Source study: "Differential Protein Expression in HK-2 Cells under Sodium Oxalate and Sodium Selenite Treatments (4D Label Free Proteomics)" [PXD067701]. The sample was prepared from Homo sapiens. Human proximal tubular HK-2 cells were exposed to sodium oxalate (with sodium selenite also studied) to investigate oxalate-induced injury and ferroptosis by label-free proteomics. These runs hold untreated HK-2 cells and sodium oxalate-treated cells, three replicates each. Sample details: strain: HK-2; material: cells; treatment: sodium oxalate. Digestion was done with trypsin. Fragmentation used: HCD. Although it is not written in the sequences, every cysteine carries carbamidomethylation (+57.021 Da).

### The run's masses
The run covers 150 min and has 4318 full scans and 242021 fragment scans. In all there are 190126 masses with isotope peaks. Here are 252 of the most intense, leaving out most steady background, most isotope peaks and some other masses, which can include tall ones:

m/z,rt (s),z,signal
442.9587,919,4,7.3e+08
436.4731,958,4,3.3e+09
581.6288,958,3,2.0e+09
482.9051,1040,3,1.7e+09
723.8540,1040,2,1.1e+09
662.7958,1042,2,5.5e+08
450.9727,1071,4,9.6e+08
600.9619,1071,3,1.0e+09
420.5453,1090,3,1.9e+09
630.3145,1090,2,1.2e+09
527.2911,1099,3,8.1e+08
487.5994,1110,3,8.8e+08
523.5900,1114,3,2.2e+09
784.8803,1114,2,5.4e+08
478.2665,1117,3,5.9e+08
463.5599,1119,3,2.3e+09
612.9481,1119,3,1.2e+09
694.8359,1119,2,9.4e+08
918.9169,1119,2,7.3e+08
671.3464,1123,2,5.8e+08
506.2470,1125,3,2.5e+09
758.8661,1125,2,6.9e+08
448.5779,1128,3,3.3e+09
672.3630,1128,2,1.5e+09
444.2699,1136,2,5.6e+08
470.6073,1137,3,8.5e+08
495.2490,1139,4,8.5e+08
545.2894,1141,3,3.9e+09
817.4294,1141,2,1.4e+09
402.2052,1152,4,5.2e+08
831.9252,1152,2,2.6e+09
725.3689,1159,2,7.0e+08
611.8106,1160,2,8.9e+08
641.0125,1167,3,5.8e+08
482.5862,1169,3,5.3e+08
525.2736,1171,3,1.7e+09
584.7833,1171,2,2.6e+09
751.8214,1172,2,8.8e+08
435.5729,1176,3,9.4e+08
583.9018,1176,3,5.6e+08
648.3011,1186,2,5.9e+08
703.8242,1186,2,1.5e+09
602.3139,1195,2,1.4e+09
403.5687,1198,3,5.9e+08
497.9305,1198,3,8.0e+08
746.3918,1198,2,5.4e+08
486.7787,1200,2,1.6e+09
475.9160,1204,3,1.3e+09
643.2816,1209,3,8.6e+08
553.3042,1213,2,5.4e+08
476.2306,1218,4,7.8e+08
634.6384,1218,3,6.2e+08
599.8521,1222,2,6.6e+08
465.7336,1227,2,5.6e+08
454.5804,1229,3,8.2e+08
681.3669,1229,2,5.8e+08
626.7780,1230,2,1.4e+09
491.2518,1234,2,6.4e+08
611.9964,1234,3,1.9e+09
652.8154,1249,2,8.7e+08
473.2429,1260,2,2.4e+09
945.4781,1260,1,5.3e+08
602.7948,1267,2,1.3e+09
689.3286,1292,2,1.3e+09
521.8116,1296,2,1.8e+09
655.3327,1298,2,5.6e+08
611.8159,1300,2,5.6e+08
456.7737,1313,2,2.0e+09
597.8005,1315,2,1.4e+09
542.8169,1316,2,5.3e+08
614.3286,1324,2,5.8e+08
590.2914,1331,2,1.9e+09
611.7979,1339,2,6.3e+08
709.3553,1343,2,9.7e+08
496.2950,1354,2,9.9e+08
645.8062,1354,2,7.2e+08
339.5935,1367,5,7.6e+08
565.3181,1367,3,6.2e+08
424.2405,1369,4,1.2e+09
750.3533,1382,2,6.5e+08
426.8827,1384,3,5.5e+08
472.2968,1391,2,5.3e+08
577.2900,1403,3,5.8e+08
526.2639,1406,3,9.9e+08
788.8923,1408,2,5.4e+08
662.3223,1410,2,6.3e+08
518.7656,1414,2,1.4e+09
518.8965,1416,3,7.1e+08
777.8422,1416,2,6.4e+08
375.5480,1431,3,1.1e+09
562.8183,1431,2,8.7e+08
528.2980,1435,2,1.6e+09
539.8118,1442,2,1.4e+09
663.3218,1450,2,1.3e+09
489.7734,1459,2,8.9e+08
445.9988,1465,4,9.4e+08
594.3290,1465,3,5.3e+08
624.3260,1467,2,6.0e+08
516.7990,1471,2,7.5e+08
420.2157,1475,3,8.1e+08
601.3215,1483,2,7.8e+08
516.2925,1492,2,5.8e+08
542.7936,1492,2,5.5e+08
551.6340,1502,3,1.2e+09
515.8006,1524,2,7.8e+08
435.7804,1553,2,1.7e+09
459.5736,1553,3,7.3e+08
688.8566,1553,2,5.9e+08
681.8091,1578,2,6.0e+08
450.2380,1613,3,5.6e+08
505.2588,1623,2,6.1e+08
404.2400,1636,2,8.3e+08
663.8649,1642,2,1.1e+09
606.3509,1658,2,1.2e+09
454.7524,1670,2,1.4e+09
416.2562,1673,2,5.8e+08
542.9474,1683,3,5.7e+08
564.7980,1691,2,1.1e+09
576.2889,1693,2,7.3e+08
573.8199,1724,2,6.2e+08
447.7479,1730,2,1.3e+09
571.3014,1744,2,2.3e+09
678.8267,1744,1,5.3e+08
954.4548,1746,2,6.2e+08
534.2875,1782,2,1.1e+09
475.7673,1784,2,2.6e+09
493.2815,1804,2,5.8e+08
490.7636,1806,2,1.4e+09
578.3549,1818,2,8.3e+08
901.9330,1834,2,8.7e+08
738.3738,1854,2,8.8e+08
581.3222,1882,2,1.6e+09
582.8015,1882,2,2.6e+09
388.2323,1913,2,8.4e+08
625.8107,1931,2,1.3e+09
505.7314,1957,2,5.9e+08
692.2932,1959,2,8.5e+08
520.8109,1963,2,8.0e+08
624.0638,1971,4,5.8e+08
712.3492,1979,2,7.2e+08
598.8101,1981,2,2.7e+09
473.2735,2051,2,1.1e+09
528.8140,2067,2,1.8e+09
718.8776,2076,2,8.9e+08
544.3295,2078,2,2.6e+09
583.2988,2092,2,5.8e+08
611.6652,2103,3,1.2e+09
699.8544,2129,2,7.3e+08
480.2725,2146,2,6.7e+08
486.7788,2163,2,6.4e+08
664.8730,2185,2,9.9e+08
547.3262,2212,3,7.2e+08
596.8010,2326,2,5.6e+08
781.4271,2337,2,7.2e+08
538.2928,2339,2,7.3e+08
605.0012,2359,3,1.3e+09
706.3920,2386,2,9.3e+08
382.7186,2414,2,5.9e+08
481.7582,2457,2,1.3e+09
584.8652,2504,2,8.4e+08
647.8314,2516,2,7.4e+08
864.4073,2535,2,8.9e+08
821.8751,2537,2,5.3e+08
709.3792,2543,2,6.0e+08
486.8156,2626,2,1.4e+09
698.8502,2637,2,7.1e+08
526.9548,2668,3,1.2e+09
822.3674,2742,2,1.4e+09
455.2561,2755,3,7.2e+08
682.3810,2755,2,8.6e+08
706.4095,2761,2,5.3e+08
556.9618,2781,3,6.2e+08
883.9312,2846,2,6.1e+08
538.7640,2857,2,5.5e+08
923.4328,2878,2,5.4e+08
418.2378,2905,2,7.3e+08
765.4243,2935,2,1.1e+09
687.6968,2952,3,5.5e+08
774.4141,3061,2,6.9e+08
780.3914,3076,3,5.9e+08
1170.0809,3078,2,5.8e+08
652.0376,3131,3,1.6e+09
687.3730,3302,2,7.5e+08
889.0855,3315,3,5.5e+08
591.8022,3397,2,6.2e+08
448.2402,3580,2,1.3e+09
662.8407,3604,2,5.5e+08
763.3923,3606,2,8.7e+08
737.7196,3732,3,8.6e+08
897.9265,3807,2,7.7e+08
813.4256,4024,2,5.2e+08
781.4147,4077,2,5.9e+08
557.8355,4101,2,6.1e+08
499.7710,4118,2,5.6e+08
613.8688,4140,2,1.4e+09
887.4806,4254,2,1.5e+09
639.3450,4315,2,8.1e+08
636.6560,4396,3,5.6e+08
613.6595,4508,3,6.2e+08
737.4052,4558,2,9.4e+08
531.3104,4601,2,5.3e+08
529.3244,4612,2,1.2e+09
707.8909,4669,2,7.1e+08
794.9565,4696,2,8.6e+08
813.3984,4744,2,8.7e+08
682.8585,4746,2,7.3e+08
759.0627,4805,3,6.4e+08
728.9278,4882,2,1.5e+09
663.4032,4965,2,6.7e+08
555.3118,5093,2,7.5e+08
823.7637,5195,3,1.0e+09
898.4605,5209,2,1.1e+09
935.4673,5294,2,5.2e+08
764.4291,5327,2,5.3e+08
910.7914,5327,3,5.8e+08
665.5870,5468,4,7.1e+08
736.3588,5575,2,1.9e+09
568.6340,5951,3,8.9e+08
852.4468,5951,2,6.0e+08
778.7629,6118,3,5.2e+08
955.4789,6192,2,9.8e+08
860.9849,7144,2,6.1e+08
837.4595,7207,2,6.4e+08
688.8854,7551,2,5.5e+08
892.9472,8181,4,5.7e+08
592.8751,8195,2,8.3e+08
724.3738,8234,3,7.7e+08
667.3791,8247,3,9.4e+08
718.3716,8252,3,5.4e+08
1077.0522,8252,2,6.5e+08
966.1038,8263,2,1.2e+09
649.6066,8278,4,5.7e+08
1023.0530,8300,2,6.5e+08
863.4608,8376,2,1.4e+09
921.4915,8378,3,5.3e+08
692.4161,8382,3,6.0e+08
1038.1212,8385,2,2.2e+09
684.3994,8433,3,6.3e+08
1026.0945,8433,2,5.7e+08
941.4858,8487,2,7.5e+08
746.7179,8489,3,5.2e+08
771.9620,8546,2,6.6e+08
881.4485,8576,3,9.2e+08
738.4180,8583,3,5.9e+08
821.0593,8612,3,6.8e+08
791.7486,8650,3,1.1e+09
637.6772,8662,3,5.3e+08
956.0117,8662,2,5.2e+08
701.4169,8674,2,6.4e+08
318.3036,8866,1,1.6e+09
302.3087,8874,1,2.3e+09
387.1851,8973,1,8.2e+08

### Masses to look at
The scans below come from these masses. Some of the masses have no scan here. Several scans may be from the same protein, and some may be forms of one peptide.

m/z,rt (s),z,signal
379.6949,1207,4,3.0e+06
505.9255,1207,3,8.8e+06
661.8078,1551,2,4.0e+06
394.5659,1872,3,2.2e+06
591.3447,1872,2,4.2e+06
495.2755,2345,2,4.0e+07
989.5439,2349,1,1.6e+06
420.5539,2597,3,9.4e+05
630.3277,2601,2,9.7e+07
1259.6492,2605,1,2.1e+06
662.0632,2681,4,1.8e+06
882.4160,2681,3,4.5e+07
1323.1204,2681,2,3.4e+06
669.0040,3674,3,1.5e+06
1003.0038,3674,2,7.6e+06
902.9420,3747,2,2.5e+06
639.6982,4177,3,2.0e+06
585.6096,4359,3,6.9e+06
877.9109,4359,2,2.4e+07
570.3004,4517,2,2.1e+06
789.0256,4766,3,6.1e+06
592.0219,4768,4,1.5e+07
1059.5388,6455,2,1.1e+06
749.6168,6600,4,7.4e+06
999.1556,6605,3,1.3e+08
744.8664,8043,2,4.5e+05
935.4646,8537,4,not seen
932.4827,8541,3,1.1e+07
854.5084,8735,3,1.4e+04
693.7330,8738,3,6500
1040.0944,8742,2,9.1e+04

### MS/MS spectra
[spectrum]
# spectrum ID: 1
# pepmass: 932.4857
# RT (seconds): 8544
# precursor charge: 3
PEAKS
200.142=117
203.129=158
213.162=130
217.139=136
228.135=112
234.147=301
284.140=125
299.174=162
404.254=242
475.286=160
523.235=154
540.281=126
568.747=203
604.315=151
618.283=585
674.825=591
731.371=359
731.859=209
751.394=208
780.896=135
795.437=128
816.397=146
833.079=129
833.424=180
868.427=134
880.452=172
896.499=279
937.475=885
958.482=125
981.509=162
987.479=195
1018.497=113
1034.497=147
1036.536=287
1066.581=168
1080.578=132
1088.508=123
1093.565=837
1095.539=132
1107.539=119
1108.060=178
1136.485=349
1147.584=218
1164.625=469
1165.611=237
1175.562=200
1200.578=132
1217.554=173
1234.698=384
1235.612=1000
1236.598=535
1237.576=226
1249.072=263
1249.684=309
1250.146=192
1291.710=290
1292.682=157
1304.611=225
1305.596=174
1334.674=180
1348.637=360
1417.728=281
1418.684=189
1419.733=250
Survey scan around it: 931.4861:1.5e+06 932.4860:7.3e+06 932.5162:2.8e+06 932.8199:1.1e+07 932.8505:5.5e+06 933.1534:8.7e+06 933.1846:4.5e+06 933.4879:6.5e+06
ID: MITGTSQADCAVLIVAAGVGEFEAGISK
Estimated probability: 90%
From: Elongation factor 1-alpha 1 (EEF1A1, P68104) (or a close relative)
Ion assignments: y2 at 234.147, y4 at 404.254, y5 at 475.286, y7 at 751.394, y8 at 880.452, y9 at 937.475, y10 at 1036.536, y11 at 1093.565, b11 at 1136.485, b13 at 1348.637, y12-17 at 1147.584, b12-18 at 1217.554, a2 at 217.139, internal-AGV at 228.135, internal-VAAG at 299.174

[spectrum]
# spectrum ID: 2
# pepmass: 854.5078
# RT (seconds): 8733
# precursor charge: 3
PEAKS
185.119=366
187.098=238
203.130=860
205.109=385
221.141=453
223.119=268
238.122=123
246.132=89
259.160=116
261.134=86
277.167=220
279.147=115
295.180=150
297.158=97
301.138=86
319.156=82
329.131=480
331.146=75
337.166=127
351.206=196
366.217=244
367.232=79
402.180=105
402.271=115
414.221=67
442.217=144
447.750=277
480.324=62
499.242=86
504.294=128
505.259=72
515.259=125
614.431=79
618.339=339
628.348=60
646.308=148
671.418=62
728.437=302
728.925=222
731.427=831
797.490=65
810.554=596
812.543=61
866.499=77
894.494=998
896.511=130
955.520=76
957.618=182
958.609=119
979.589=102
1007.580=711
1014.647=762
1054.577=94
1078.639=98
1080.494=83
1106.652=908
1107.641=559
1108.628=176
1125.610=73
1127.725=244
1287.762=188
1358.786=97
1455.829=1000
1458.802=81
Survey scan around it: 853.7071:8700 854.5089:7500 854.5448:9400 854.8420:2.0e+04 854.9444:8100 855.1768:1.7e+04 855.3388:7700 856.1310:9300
ID: HAQPALLYLVPACIGFPVLVALAK
Estimated probability: 99%
From: Signal peptide peptidase (HM13, Q8TCT9)
Ion assignments: y4 at 402.271, y6 at 614.431, y8 at 810.554, y9 at 957.618, y10 at 1014.647, y11 at 1127.725, y12 at 1287.762, y14^2 at 728.437, b3 at 337.166, b5 at 505.259, b6 at 618.339, b7 at 731.427, b7^2 at 366.217, b8 at 894.494, b8^2 at 447.750, b9 at 1007.580, b9^2 at 504.294, b10 at 1106.652, b3-18 at 319.156, a8 at 866.499, a9 at 979.589, internal-AQP at 297.158, internal-PAC at 329.131, internal-CIG at 331.146, internal-PACI at 442.217, internal-PVLVA at 480.324, internal-PACIG at 499.242, internal-PACIGF at 646.308, internal-PALLYL at 671.418

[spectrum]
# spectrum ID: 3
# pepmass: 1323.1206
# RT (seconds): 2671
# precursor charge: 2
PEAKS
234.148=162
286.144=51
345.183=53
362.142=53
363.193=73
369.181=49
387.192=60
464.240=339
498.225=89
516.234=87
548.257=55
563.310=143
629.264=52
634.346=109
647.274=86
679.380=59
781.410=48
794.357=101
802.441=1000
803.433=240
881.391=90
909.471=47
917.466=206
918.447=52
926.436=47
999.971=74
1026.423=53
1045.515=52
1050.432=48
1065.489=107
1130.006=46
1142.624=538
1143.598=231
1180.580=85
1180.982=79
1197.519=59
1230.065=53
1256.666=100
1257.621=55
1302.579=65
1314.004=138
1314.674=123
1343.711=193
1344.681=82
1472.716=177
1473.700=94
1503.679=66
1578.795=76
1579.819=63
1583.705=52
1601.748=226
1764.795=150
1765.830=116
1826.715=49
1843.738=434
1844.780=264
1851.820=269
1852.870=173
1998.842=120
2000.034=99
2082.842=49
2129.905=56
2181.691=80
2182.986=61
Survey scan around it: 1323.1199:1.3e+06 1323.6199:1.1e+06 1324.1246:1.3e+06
ID: GEVTEMFSYEESNPKDPAAVTESK
Estimated probability: 99%
From: Signal peptide peptidase (HM13, Q8TCT9)
Ion assignments: y2 at 234.148, y3 at 363.193, y4 at 464.240, y5 at 563.310, y6 at 634.346, y8 at 802.441, y9 at 917.466, y11 at 1142.624, y12 at 1256.666, y13 at 1343.711, y14 at 1472.716, y15 at 1601.748, y16 at 1764.795, y17^2 at 926.436, y18^2 at 999.971, y19^2 at 1065.489, y20^2 at 1130.006, y22^2 at 1230.065, b3 at 286.144, b4 at 387.192, b5 at 516.234, b6 at 647.274, b7 at 794.357, b8 at 881.391, b16 at 1843.738, y3-18 at 345.183, b4-18 at 369.181, b5-18 at 498.225, b6-18 at 629.264, b9-18 at 1026.423, b16-17 at 1826.715, b22-18^2 at 1197.519, internal-TEM at 362.142

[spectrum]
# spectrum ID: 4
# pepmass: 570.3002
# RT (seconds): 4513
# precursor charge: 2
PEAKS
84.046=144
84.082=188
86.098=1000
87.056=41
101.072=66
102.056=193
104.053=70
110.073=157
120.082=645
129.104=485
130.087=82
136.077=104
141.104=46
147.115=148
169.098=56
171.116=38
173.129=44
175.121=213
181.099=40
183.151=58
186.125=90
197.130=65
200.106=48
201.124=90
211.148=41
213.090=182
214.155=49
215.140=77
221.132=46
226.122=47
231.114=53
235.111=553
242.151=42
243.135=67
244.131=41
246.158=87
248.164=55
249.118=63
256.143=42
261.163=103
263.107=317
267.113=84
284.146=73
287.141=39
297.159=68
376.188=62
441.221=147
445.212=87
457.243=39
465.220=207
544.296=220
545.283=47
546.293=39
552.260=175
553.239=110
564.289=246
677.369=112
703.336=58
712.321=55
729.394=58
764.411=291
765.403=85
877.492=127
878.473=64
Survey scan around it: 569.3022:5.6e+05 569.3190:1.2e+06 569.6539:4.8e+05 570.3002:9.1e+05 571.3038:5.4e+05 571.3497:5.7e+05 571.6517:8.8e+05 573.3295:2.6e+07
ID: DFLSIVGCTK
Estimated probability: 99%
From: Cysteine and histidine-rich domain-containing protein 1 (CHORDC1, Q9UHD1)
Ion assignments: y1 at 147.115, y2 at 248.164, y4 at 465.220, y5 at 564.289, y6 at 677.369, y7 at 764.411, y8 at 877.492, b2 at 263.107, b3 at 376.188, y1-18 at 129.104, y1-17 at 130.087, b4-18 at 445.212, a2 at 235.111, internal-LS-28 at 173.129, internal-LS at 201.124, internal-FL at 261.163, imm. K-17 at 84.082, imm. L/I at 86.098, imm. F at 120.082

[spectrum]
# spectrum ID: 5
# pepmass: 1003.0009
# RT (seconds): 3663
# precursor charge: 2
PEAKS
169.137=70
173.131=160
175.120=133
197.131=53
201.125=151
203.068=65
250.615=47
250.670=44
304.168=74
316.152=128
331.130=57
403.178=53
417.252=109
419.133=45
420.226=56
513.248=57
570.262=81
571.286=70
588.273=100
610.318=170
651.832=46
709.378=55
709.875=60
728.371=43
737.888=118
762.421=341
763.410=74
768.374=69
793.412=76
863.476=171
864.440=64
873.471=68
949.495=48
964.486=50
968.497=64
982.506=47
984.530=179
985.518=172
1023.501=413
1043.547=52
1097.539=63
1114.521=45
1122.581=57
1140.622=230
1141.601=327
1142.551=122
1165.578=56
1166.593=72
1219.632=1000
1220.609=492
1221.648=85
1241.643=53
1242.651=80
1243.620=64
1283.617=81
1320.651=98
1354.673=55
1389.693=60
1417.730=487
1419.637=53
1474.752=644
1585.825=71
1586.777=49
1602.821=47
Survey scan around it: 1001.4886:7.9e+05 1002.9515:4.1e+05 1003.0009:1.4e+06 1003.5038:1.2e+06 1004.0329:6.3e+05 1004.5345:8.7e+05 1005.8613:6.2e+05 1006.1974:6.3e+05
ID: TVDSQGPTPVCTPTFLER
Estimated probability: 99%
From: MKI67 FHA domain-interacting nucleolar phosphoprotein (NIFK, Q9BYG3)
Ion assignments: y1 at 175.120, y2 at 304.168, y3 at 417.252, y6 at 762.421, y7 at 863.476, y8 at 1023.501, y9 at 1122.581, y10 at 1219.632, y10^2 at 610.318, y11 at 1320.651, y12 at 1417.730, y12^2 at 709.378, y13 at 1474.752, y13^2 at 737.888, y14 at 1602.821, b2 at 201.125, b3 at 316.152, b4 at 403.178, b6 at 588.273, b10 at 982.506, y11-18^2 at 651.832, b6-18 at 570.262, b8-18 at 768.374, b10-18 at 964.486, a2 at 173.131, internal-PV-28 at 169.137, internal-PV at 197.131, internal-DS at 203.068, internal-DSQ at 331.130, y12^2 13C at 709.875

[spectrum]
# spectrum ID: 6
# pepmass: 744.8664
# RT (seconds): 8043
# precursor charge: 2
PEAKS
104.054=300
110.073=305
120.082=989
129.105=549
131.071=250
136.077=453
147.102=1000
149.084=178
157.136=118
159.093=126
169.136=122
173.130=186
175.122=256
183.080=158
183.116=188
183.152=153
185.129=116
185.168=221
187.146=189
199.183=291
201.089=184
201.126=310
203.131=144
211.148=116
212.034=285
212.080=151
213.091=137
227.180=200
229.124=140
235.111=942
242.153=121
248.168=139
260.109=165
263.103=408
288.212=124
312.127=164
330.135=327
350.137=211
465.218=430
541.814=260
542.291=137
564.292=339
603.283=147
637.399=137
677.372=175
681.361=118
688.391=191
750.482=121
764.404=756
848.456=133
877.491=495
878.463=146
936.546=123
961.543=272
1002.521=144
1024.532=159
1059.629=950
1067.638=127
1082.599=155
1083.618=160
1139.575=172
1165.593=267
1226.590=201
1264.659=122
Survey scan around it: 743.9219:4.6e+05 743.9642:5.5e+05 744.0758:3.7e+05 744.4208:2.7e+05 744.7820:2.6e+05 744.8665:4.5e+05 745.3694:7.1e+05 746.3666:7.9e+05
Relative to scan 4, the neutral mass is about 349.13 Da heavier. The peaks in common include scan 4's b2, y4, y5, y6, y7 and y8.
ID: DFSDFLSIVGCTK
Estimated probability: 99%
From: Cysteine and histidine-rich domain-containing protein 1 (CHORDC1, Q9UHD1)
Ion assignments: y4 at 465.218, y5 at 564.292, y6 at 677.372, y7 at 764.404, y8 at 877.491, y9 at 1024.532, y10 at 1139.575, y11 at 1226.590, b2 at 263.103, b3 at 350.137, y1-18 at 129.105, a2 at 235.111, imm. F at 120.082

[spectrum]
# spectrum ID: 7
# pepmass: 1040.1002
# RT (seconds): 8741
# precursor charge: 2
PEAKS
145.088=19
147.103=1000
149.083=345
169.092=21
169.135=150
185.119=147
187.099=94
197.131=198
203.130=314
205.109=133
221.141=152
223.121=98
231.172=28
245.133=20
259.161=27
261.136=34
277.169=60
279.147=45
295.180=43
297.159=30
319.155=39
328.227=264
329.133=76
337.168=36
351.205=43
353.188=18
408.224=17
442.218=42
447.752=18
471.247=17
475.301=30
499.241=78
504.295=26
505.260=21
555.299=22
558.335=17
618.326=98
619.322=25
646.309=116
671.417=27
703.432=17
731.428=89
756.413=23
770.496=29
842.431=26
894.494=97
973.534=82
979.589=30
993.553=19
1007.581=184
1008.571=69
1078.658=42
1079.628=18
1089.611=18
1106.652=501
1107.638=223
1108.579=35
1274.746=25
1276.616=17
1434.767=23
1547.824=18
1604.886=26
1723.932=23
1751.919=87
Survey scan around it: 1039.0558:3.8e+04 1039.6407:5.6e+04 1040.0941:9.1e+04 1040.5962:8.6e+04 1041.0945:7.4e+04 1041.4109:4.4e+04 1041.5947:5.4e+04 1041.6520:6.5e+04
Against scan 2, the neutral mass is about 482.32 Da lighter. Shared peaks include that scan's b3, b5, b7, b8, b9, b9^2 and b10. Moved by the same mass: scan 2's y9 to 475.301 (y4 here).
ID: HAQPALLYLVPACIGFPVL
Estimated probability: 90%
From: Signal peptide peptidase (HM13, Q8TCT9)
Ion assignments: y2 at 231.172, y3 at 328.227, y4 at 475.301, y9 at 973.534, b3 at 337.168, b5 at 505.260, b7 at 731.428, b8 at 894.494, b9 at 1007.581, b9^2 at 504.295, b10 at 1106.652, b12 at 1274.746, b13 at 1434.767, b15 at 1604.886, b3-18 at 319.155, b10-17 at 1089.611, a7 at 703.432, a9 at 979.589, a10 at 1078.658, internal-AQP at 297.159, internal-PAC at 329.133, internal-PACI at 442.218, internal-PACIG at 499.241, internal-PALLY at 558.335, internal-PACIGF at 646.309, internal-PALLYL at 671.417

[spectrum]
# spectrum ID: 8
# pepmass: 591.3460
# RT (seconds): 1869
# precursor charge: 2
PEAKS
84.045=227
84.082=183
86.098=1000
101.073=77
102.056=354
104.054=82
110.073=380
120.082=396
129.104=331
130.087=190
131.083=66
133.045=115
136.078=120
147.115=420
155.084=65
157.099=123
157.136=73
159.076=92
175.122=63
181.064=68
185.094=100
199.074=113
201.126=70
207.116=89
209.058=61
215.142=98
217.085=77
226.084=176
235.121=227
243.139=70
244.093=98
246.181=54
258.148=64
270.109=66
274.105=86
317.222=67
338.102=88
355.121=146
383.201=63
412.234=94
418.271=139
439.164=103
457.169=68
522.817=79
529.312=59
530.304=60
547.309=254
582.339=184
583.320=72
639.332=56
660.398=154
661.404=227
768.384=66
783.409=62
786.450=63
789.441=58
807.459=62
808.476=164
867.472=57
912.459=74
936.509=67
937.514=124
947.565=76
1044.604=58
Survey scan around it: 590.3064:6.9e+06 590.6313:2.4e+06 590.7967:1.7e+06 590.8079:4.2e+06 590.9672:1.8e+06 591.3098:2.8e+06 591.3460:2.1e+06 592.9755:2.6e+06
ID: HPGVAEVVFVK
Estimated probability: 98%
From: Polymerase delta-interacting protein 3 (POLDIP3, Q9BY77)
Ion assignments: y1 at 147.115, y2 at 246.181, y9 at 947.565, y10 at 1044.604, y10^2 at 522.817, b2 at 235.121, b8 at 789.441, b9 at 936.509, y1-18 at 129.104, y1-17 at 130.087, prec-18^2 at 582.339, imm. E-18 at 84.045, imm. K-17 at 84.082, imm. E at 102.056, imm. H at 110.073, imm. F at 120.082

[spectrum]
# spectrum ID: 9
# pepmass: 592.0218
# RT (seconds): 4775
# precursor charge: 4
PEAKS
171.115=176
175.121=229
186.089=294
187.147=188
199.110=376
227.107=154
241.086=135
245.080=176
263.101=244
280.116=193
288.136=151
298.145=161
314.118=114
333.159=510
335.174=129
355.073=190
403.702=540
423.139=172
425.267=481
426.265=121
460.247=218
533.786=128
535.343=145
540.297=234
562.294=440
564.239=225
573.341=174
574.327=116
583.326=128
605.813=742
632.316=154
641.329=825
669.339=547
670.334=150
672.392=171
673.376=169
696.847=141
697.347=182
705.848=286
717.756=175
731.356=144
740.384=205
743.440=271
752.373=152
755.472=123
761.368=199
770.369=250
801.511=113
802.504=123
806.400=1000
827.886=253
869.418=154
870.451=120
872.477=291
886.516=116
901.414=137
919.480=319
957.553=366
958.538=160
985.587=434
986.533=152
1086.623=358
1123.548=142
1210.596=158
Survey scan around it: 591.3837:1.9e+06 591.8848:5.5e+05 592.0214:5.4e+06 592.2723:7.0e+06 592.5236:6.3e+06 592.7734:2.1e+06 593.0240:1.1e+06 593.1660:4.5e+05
ID: NAFACFDEEASGFIHEDHLR
Estimated probability: 99%
From: Myosin regulatory light polypeptide 9 (MYL9, P24844)
Ion assignments: y1 at 175.121, y3 at 425.267, y4 at 540.297, y5 at 669.339, y5^2 at 335.174, y6 at 806.400, y6^2 at 403.702, y7 at 919.480, y7^2 at 460.247, y8^2 at 533.786, y9^2 at 562.294, y10 at 1210.596, y10^2 at 605.813, y11^2 at 641.329, y12^2 at 705.848, y13^2 at 770.369, y14^2 at 827.886, y15^2 at 901.414, b2 at 186.089, b3 at 333.159, b5 at 564.239, y11-18^2 at 632.316, y12-18^2 at 696.847, y12-17^2 at 697.347, y13-18^2 at 761.368, internal-DE at 245.080, internal-CFD at 423.139

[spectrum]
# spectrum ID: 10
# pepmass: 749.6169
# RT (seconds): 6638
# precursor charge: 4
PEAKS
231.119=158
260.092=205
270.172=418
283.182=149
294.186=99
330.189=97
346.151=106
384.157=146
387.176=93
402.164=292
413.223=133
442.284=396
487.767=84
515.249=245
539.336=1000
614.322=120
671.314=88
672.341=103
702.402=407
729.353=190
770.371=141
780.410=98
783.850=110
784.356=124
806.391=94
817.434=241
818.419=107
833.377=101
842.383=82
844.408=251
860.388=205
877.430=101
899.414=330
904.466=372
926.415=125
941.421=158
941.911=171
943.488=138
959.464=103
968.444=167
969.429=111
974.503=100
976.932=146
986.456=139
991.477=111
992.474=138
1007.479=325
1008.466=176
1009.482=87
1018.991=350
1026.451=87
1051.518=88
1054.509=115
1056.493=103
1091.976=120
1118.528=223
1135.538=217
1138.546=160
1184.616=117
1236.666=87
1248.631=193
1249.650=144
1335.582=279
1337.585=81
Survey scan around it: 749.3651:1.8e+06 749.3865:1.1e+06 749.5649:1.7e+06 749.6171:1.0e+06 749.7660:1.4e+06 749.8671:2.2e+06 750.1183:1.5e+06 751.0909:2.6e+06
ID: SGDAAIVDMVPGKPMCVESFSDYPPLGR
Estimated probability: 99%
From: Elongation factor 1-alpha 1 (EEF1A1, P68104) (or a close relative)
Ion assignments: y4 at 442.284, y5 at 539.336, y5^2 at 270.172, y6 at 702.402, y7 at 817.434, y8 at 904.466, y9 at 1051.518, y10 at 1138.546, y18^2 at 1018.991, b3 at 260.092, b5 at 402.164, b6 at 515.249, b7 at 614.322, b8 at 729.353, b9 at 860.388, b10 at 959.464, b11 at 1056.493, b5-18 at 384.157, b9-18 at 842.383, b16-18^2 at 806.391, internal-MV at 231.119, internal-PGK at 283.182

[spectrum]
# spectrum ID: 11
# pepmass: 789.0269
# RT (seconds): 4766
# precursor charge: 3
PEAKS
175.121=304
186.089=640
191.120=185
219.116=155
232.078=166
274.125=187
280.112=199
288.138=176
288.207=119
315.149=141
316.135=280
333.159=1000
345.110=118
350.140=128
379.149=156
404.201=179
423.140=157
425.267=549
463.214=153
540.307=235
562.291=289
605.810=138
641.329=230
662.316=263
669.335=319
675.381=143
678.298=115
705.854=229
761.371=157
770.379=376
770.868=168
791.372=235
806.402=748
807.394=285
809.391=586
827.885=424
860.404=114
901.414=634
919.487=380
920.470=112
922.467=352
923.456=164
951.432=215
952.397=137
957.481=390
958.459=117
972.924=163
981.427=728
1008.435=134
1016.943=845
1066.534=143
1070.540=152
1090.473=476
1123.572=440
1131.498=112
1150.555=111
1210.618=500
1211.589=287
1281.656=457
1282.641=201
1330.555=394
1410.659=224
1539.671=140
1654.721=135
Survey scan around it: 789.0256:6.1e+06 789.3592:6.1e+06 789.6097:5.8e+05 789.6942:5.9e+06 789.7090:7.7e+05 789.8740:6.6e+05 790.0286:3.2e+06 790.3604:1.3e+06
Same neutral mass as scan 9, in a different charge state and at about the same time. The peaks in common include that scan's y9^2, y10, y10^2, y11^2, y12^2, y13^2, y14^2 and y15^2.
ID: NAFACFDEEASGFIHEDHLR
Estimated probability: 99%
From: Myosin regulatory light polypeptide 9 (MYL9, P24844)
Ion assignments: y1 at 175.121, y2 at 288.207, y3 at 425.267, y5 at 669.335, y6 at 806.402, y7 at 919.487, y8 at 1066.534, y9 at 1123.572, y9^2 at 562.291, y10 at 1210.618, y10^2 at 605.810, y11 at 1281.656, y11^2 at 641.329, y12 at 1410.659, y12^2 at 705.854, y13^2 at 770.379, y14 at 1654.721, y14^2 at 827.885, y15^2 at 901.414, y16^2 at 981.427, y17^2 at 1016.943, y18^2 at 1090.473, b2 at 186.089, b3 at 333.159, b4 at 404.201, y13-18^2 at 761.371, y16-17^2 at 972.924, y17-17^2 at 1008.435, b3-18 at 315.149, b3-17 at 316.135, internal-AF-28 at 191.120, internal-AF at 219.116, internal-AC at 232.078, internal-FAC at 379.149, internal-CFD at 423.140
Probably mixed in: RYDQDLCYTDILFTEQER, 3+, precursor 789.04. Ions: y5 at 662.316, b6 at 791.372, y6 at 809.391, y7 at 922.467, b10 at 1330.555

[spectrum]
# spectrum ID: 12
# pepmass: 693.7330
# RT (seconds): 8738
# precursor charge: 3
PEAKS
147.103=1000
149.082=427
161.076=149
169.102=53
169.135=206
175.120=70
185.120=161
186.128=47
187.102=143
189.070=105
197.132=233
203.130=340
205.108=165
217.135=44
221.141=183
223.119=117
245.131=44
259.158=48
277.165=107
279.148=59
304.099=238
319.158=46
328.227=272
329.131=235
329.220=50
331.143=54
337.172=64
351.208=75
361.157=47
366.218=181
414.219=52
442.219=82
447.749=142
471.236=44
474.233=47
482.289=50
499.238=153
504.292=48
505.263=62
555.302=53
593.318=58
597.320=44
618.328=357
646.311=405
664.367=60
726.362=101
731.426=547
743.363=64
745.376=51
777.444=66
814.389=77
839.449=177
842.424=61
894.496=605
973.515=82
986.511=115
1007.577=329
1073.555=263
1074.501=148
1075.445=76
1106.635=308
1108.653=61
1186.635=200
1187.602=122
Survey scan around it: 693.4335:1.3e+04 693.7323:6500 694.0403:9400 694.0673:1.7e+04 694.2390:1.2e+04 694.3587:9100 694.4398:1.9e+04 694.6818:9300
The same neutral mass as scan 7, at another charge and at about the same time. The peaks in common include that scan's b5, b7, b8, b9, b9^2, b10, y3 and y9.
ID: HAQPALLYLVPACIGFPVL
Estimated probability: 80%
Close rivals: other, 20%
From: Signal peptide peptidase (HM13, Q8TCT9), if the peptide is right
Ion assignments: y3 at 328.227, y9 at 973.515, b5 at 505.263, b7 at 731.426, b7^2 at 366.218, b8 at 894.496, b8^2 at 447.749, b9 at 1007.577, b9^2 at 504.292, b10 at 1106.635, b3-18 at 319.158, internal-PAC at 329.131, internal-PACI at 442.219, internal-PACIG at 499.238, internal-PACIGF at 646.311

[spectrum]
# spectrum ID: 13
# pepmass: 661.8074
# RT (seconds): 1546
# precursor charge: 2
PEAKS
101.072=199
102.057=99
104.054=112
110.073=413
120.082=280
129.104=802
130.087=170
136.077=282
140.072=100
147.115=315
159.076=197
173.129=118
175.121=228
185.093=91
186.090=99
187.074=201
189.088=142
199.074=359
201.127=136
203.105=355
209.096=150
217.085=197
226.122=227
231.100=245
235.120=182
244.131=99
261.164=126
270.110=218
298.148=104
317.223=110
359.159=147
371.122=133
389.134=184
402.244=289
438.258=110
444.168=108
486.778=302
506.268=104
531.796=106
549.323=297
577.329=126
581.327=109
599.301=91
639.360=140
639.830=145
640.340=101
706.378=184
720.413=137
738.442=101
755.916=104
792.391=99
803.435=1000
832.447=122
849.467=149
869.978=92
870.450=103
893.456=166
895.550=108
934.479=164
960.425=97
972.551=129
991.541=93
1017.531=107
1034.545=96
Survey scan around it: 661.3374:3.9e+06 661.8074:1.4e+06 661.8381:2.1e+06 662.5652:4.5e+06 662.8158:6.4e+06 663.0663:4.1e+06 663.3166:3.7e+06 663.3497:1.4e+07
ID: N[Deamidated]ASDMPETITSR
Estimated probability: 98%
From: Signal peptide peptidase (HM13, Q8TCT9)
Ion assignments: y1 at 175.121, y6 at 706.378, y7 at 803.435, y8 at 934.479, b2 at 187.074, b4 at 389.134, b4-18 at 371.122, a2 at 159.076, imm. E at 102.057, imm. M at 104.054

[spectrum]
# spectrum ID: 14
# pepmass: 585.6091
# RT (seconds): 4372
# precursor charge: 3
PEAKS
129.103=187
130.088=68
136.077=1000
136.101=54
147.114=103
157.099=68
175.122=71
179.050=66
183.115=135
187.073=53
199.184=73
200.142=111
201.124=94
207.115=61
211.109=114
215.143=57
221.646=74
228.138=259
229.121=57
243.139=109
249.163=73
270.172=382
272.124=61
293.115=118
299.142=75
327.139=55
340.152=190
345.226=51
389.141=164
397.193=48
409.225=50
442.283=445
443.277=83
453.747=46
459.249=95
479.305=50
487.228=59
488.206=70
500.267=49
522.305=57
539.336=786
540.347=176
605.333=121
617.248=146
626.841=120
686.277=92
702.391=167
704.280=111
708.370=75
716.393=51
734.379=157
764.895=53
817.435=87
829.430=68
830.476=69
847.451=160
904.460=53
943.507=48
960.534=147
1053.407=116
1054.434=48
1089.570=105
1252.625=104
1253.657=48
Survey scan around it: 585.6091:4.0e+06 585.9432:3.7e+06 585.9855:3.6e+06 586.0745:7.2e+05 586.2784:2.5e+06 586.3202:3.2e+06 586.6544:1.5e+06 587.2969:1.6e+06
Relative to scan 10, the neutral mass is about 1240.63 Da lighter. Shared peaks include that scan's y4, y5, y5^2, y6, y7 and y8.
ID: PMCVESFSDYPPLGR
Estimated probability: 99%
From: Elongation factor 1-alpha 1 (EEF1A1, P68104) (or a close relative)
Ion assignments: y1 at 175.122, y3 at 345.226, y4 at 442.283, y4^2 at 221.646, y5 at 539.336, y5^2 at 270.172, y6 at 702.391, y7 at 817.435, y7^2 at 409.225, y8 at 904.460, b3 at 389.141, b4 at 488.206, b5 at 617.248, b6 at 704.280, b9 at 1053.407, y5-17 at 522.305, b6-18 at 686.277, internal-VE-28 at 201.124, internal-VE-18 at 211.109, internal-VE at 229.121, imm. Y at 136.077

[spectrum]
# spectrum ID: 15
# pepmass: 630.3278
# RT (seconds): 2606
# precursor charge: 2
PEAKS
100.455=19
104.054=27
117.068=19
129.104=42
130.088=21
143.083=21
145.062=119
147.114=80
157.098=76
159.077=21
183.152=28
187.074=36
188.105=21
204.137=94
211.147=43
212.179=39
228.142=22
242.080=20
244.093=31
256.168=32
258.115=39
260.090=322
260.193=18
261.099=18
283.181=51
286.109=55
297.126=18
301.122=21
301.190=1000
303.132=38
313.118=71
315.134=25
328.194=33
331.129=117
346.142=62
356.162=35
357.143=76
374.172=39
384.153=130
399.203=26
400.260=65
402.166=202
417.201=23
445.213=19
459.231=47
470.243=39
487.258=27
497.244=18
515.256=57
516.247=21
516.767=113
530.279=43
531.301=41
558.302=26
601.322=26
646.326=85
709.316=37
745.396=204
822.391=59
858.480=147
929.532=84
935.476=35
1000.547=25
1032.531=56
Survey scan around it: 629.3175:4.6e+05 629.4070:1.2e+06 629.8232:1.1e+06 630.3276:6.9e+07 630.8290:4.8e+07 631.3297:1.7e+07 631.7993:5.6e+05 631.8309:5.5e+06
Compared with scan 10, this peptide measures about 1735.80 Da lighter. The peaks in common include scan 10's b3, b5 and b6.
ID: SGDAAIVDMVPGK
Estimated probability: 99%
From: Elongation factor 1-alpha 1 (EEF1A1, P68104) (or a close relative)
Ion assignments: y1 at 147.114, y2 at 204.137, y3 at 301.190, y4 at 400.260, y5 at 531.301, y6 at 646.326, y7 at 745.396, y8 at 858.480, y11^2 at 558.302, b2 at 145.062, b3 at 260.090, b4 at 331.129, b5 at 402.166, b6 at 515.256, y1-18 at 129.104, y1-17 at 130.088, y3-18 at 283.181, b3-18 at 242.080, b4-18 at 313.118, b5-18 at 384.153, b6-18 at 497.244, a2 at 117.068, a4 at 303.132, a5 at 374.172, a6 at 487.258, internal-AA at 143.083, internal-DA-28 at 159.077, internal-DA at 187.074, internal-GDA at 244.093, internal-AAI at 256.168, internal-GDAA at 315.134, internal-VDMV at 445.213, internal-IVDM at 459.231, imm. M at 104.054

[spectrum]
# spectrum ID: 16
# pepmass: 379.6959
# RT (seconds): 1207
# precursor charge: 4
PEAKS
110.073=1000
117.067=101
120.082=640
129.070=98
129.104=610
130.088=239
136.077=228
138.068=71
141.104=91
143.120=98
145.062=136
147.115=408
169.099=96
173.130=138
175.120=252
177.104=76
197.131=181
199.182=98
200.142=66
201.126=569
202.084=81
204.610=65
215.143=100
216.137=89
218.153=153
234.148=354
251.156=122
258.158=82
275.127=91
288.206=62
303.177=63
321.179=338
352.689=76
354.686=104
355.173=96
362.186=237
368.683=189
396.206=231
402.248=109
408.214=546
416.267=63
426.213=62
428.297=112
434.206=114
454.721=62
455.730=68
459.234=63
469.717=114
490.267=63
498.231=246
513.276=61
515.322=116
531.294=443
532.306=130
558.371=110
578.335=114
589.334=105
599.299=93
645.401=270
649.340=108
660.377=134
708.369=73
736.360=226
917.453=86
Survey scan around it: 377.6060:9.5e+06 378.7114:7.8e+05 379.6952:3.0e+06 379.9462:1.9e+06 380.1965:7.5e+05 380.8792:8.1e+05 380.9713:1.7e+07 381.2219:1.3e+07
ID: SGGFLHHMAGLSSSK
Estimated probability: 99%
From: Polymerase delta-interacting protein 3 (POLDIP3, Q9BY77)
Ion assignments: y1 at 147.115, y2 at 234.148, y3 at 321.179, y4 at 408.214, y4^2 at 204.610, y9 at 917.453, y9^2 at 459.234, b2 at 145.062, b3 at 202.084, b6 at 599.299, b7 at 736.360, b7^2 at 368.683, b8^2 at 434.206, b9^2 at 469.717, b10^2 at 498.231, y1-18 at 129.104, y1-17 at 130.088, y2-18 at 216.137, y12-17^2 at 649.340, a2 at 117.067, a7 at 708.369, internal-LS-28 at 173.130, internal-LS at 201.126, internal-HH at 275.127, imm. H at 110.073, imm. F at 120.082

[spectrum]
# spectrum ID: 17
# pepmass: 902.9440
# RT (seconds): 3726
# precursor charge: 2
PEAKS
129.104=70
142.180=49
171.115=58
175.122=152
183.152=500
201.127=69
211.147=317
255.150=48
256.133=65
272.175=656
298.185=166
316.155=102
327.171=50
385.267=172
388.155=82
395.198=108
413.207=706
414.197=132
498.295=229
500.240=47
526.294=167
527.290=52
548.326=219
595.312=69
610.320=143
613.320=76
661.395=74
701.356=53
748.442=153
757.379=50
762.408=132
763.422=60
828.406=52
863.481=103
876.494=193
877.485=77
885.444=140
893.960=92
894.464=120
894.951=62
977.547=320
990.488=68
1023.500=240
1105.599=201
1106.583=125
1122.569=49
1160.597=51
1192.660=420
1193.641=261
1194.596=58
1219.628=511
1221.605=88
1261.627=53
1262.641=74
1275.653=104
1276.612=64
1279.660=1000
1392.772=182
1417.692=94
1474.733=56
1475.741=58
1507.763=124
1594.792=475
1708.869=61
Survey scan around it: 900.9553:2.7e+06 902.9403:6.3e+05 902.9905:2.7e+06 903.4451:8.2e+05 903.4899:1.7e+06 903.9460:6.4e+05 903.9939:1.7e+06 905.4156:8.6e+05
Against scan 5, the neutral mass is about 200.11 Da lighter. The peaks in common include scan 5's y1, y6, y7, y8, y9, y10, y10^2 and y13. Moved by the same mass: scan 5's b6 to 388.155 (b4 here).
ID: DSQGPTPVCTPTFLER
Estimated probability: 90%
From: MKI67 FHA domain-interacting nucleolar phosphoprotein (NIFK, Q9BYG3)
Ion assignments: y1 at 175.122, y6 at 762.408, y7 at 863.481, y8 at 1023.500, y9 at 1122.569, y10 at 1219.628, y10^2 at 610.320, y12 at 1417.692, y13 at 1474.733, b4 at 388.155, y13 13C at 1475.741

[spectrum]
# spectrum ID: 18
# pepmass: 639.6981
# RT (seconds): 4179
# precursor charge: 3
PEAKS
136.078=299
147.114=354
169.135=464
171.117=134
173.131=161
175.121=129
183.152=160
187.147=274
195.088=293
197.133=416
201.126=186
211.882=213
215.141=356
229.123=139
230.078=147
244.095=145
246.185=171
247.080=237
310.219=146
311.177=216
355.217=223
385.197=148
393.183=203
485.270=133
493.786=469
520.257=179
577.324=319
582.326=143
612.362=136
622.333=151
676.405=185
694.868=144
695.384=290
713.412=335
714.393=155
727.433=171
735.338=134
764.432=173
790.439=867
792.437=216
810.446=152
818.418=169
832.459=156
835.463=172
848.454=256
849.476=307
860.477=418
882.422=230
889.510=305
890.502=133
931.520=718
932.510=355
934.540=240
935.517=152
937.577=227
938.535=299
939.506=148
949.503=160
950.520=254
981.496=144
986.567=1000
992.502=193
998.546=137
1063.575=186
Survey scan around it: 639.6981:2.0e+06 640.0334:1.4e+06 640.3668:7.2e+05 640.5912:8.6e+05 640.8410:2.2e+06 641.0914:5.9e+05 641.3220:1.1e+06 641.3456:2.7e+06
ID: KPGMVVTFAPVNVTTEVK
Estimated probability: 99%
From: Elongation factor 1-alpha 1 (EEF1A1, P68104) (or a close relative)
Ion assignments: y1 at 147.114, y2 at 246.185, y5 at 577.324, y6 at 676.405, y7 at 790.439, y8 at 889.510, y9 at 986.567, y9^2 at 493.786, b6 at 612.362, b7 at 713.412, b8 at 860.477, b9 at 931.520, y9-17^2 at 485.270, internal-PVN at 311.177, internal-PGMV at 385.197

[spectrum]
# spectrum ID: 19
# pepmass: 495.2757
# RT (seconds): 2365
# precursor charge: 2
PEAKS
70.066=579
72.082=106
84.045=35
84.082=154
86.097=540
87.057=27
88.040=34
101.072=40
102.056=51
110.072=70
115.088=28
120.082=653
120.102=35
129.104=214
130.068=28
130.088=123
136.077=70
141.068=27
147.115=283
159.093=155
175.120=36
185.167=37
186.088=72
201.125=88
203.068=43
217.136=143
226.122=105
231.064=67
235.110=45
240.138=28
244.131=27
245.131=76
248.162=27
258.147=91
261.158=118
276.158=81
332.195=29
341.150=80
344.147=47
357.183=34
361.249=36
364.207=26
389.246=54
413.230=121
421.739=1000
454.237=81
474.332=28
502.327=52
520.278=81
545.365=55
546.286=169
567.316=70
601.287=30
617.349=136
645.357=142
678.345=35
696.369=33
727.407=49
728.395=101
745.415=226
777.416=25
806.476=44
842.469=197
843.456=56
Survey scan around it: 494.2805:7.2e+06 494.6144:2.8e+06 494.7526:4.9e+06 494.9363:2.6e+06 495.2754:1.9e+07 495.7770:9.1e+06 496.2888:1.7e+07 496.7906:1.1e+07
ID: FPQDLLEK
Estimated probability: 99%
From: Signal peptide peptidase (HM13, Q8TCT9)
Ion assignments: y1 at 147.115, y2 at 276.158, y3 at 389.246, y4 at 502.327, y5 at 617.349, y6 at 745.415, y7 at 842.469, y7^2 at 421.739, b2 at 245.131, y1-18 at 129.104, y1-17 at 130.088, y2-18 at 258.147, y6-18 at 727.407, y6-17 at 728.395, y6-18^2 at 364.207, y7-17^2 at 413.230, b6-18 at 696.369, a2 at 217.136, internal-PQ at 226.122, internal-PQD at 341.150, internal-QDL at 357.183, internal-PQDLL at 567.316, imm. P at 70.066, imm. E-18 at 84.045, imm. K-17 at 84.082, imm. L/I at 86.097, imm. D at 88.040, imm. Q at 101.072, imm. E at 102.056, imm. F at 120.082

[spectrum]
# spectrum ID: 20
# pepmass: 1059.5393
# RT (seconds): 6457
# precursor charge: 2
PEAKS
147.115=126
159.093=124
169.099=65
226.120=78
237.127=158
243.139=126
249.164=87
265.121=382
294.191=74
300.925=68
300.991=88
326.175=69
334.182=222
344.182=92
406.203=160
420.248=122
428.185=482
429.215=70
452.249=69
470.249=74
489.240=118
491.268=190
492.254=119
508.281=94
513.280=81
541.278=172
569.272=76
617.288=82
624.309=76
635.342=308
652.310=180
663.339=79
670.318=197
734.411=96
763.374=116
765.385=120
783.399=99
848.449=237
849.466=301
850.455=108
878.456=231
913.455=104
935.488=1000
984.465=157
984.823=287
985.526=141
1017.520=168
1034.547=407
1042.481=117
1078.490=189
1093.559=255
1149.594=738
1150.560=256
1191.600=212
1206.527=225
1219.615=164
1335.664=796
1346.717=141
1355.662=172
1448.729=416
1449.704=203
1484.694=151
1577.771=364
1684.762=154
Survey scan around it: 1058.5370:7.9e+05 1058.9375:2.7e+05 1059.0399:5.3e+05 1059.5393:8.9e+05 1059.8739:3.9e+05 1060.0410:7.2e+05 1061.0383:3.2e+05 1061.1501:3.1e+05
ID: TYYIELWDVGGSVGSASSVK
Estimated probability: 99%
From: Rab-like protein 3 (RABL3, Q5HYI8)
Ion assignments: y1 at 147.115, y4 at 420.248, y7 at 635.342, y8 at 734.411, y10 at 878.456, y11 at 935.488, y12 at 1034.547, y13 at 1149.594, y14 at 1335.664, y15 at 1448.729, y16 at 1577.771, b2 at 265.121, b3 at 428.185, b4 at 541.278, b5 at 670.318, b6 at 783.399, y12-17 at 1017.520, b5-18 at 652.310, b6-18 at 765.385, a2 at 237.127, internal-YIE at 406.203, internal-ELW at 429.215, imm. W at 159.093

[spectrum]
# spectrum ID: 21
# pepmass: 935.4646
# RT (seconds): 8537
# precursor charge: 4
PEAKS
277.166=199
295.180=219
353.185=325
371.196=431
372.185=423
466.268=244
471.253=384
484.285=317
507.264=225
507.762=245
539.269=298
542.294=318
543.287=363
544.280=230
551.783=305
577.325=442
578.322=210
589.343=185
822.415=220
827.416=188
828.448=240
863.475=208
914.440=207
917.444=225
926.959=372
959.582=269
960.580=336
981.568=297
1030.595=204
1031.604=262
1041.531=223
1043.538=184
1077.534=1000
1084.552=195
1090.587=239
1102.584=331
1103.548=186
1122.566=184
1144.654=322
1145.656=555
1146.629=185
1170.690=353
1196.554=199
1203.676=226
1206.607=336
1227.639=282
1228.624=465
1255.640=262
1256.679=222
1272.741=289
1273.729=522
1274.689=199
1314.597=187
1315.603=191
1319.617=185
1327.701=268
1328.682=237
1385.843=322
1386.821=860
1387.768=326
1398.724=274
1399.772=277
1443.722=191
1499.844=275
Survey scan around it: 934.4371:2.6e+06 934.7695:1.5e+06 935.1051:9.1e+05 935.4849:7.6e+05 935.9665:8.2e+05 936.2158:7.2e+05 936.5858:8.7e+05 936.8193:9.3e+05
ID: no reliable match

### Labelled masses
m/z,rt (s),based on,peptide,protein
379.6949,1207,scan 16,SGGFLHHMAGLSSSK,POLDIP3
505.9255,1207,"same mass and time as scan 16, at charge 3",SGGFLHHMAGLSSSK,POLDIP3
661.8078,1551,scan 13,N[Deamidated]ASDMPETITSR,HM13
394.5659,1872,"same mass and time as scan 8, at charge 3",HPGVAEVVFVK,POLDIP3
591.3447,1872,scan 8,HPGVAEVVFVK,POLDIP3
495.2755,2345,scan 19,FPQDLLEK,HM13
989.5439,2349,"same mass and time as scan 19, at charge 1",FPQDLLEK,HM13
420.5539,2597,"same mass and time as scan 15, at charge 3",SGDAAIVDMVPGK,EEF1A1 (or a close relative)
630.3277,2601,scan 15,SGDAAIVDMVPGK,EEF1A1 (or a close relative)
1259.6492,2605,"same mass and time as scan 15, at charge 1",SGDAAIVDMVPGK,EEF1A1 (or a close relative)
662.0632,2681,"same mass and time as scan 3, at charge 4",GEVTEMFSYEESNPKDPAAVTESK,HM13
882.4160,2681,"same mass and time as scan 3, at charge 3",GEVTEMFSYEESNPKDPAAVTESK,HM13
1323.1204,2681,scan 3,GEVTEMFSYEESNPKDPAAVTESK,HM13
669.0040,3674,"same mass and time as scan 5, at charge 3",TVDSQGPTPVCTPTFLER,NIFK
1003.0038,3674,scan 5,TVDSQGPTPVCTPTFLER,NIFK
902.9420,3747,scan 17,DSQGPTPVCTPTFLER,NIFK
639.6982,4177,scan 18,KPGMVVTFAPVNVTTEVK,EEF1A1 (or a close relative)
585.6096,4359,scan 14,PMCVESFSDYPPLGR,EEF1A1 (or a close relative)
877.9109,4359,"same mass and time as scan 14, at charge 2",PMCVESFSDYPPLGR,EEF1A1 (or a close relative)
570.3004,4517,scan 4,DFLSIVGCTK,CHORDC1
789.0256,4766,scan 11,NAFACFDEEASGFIHEDHLR,MYL9
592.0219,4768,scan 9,NAFACFDEEASGFIHEDHLR,MYL9
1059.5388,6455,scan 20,TYYIELWDVGGSVGSASSVK,RABL3
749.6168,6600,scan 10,SGDAAIVDMVPGKPMCVESFSDYPPLGR,EEF1A1 (or a close relative)
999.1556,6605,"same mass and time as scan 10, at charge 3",SGDAAIVDMVPGKPMCVESFSDYPPLGR,EEF1A1 (or a close relative)
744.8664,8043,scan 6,DFSDFLSIVGCTK,CHORDC1
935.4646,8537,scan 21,unknown,-
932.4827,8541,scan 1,MITGTSQADCAVLIVAAGVGEFEAGISK,EEF1A1 (or a close relative)
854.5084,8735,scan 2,HAQPALLYLVPACIGFPVLVALAK,HM13
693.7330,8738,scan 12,HAQPALLYLVPACIGFPVL (uncertain),"HM13, if the peptide is right"
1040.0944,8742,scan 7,HAQPALLYLVPACIGFPVL,HM13

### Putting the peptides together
- Scans 1, 10, 14, 15 and 18: 5 peptides of Elongation factor 1-alpha 1 (EEF1A1, P68104). These scans cover residues 102-129, 273-290 and 396-423 of its 462 residues. Each could also come from a close relative.
- Scans 2, 3, 7, 13 and 19: 5 peptides of Signal peptide peptidase (HM13, Q8TCT9). These scans cover residues 62-73, 244-251 and 314-361 of its 377 residues. Scan 12 may belong here too.
- Scans 4 and 6: 2 peptides of Cysteine and histidine-rich domain-containing protein 1 (CHORDC1, Q9UHD1). These scans cover residues 49-61 of its 332 residues.
- Scans 5 and 17: 2 peptides of MKI67 FHA domain-interacting nucleolar phosphoprotein (NIFK, Q9BYG3). These scans cover residues 227-244 of its 293 residues.
- Scans 8 and 16: 2 peptides of Polymerase delta-interacting protein 3 (POLDIP3, Q9BY77). These scans cover residues 204-218 and 313-323 of its 421 residues.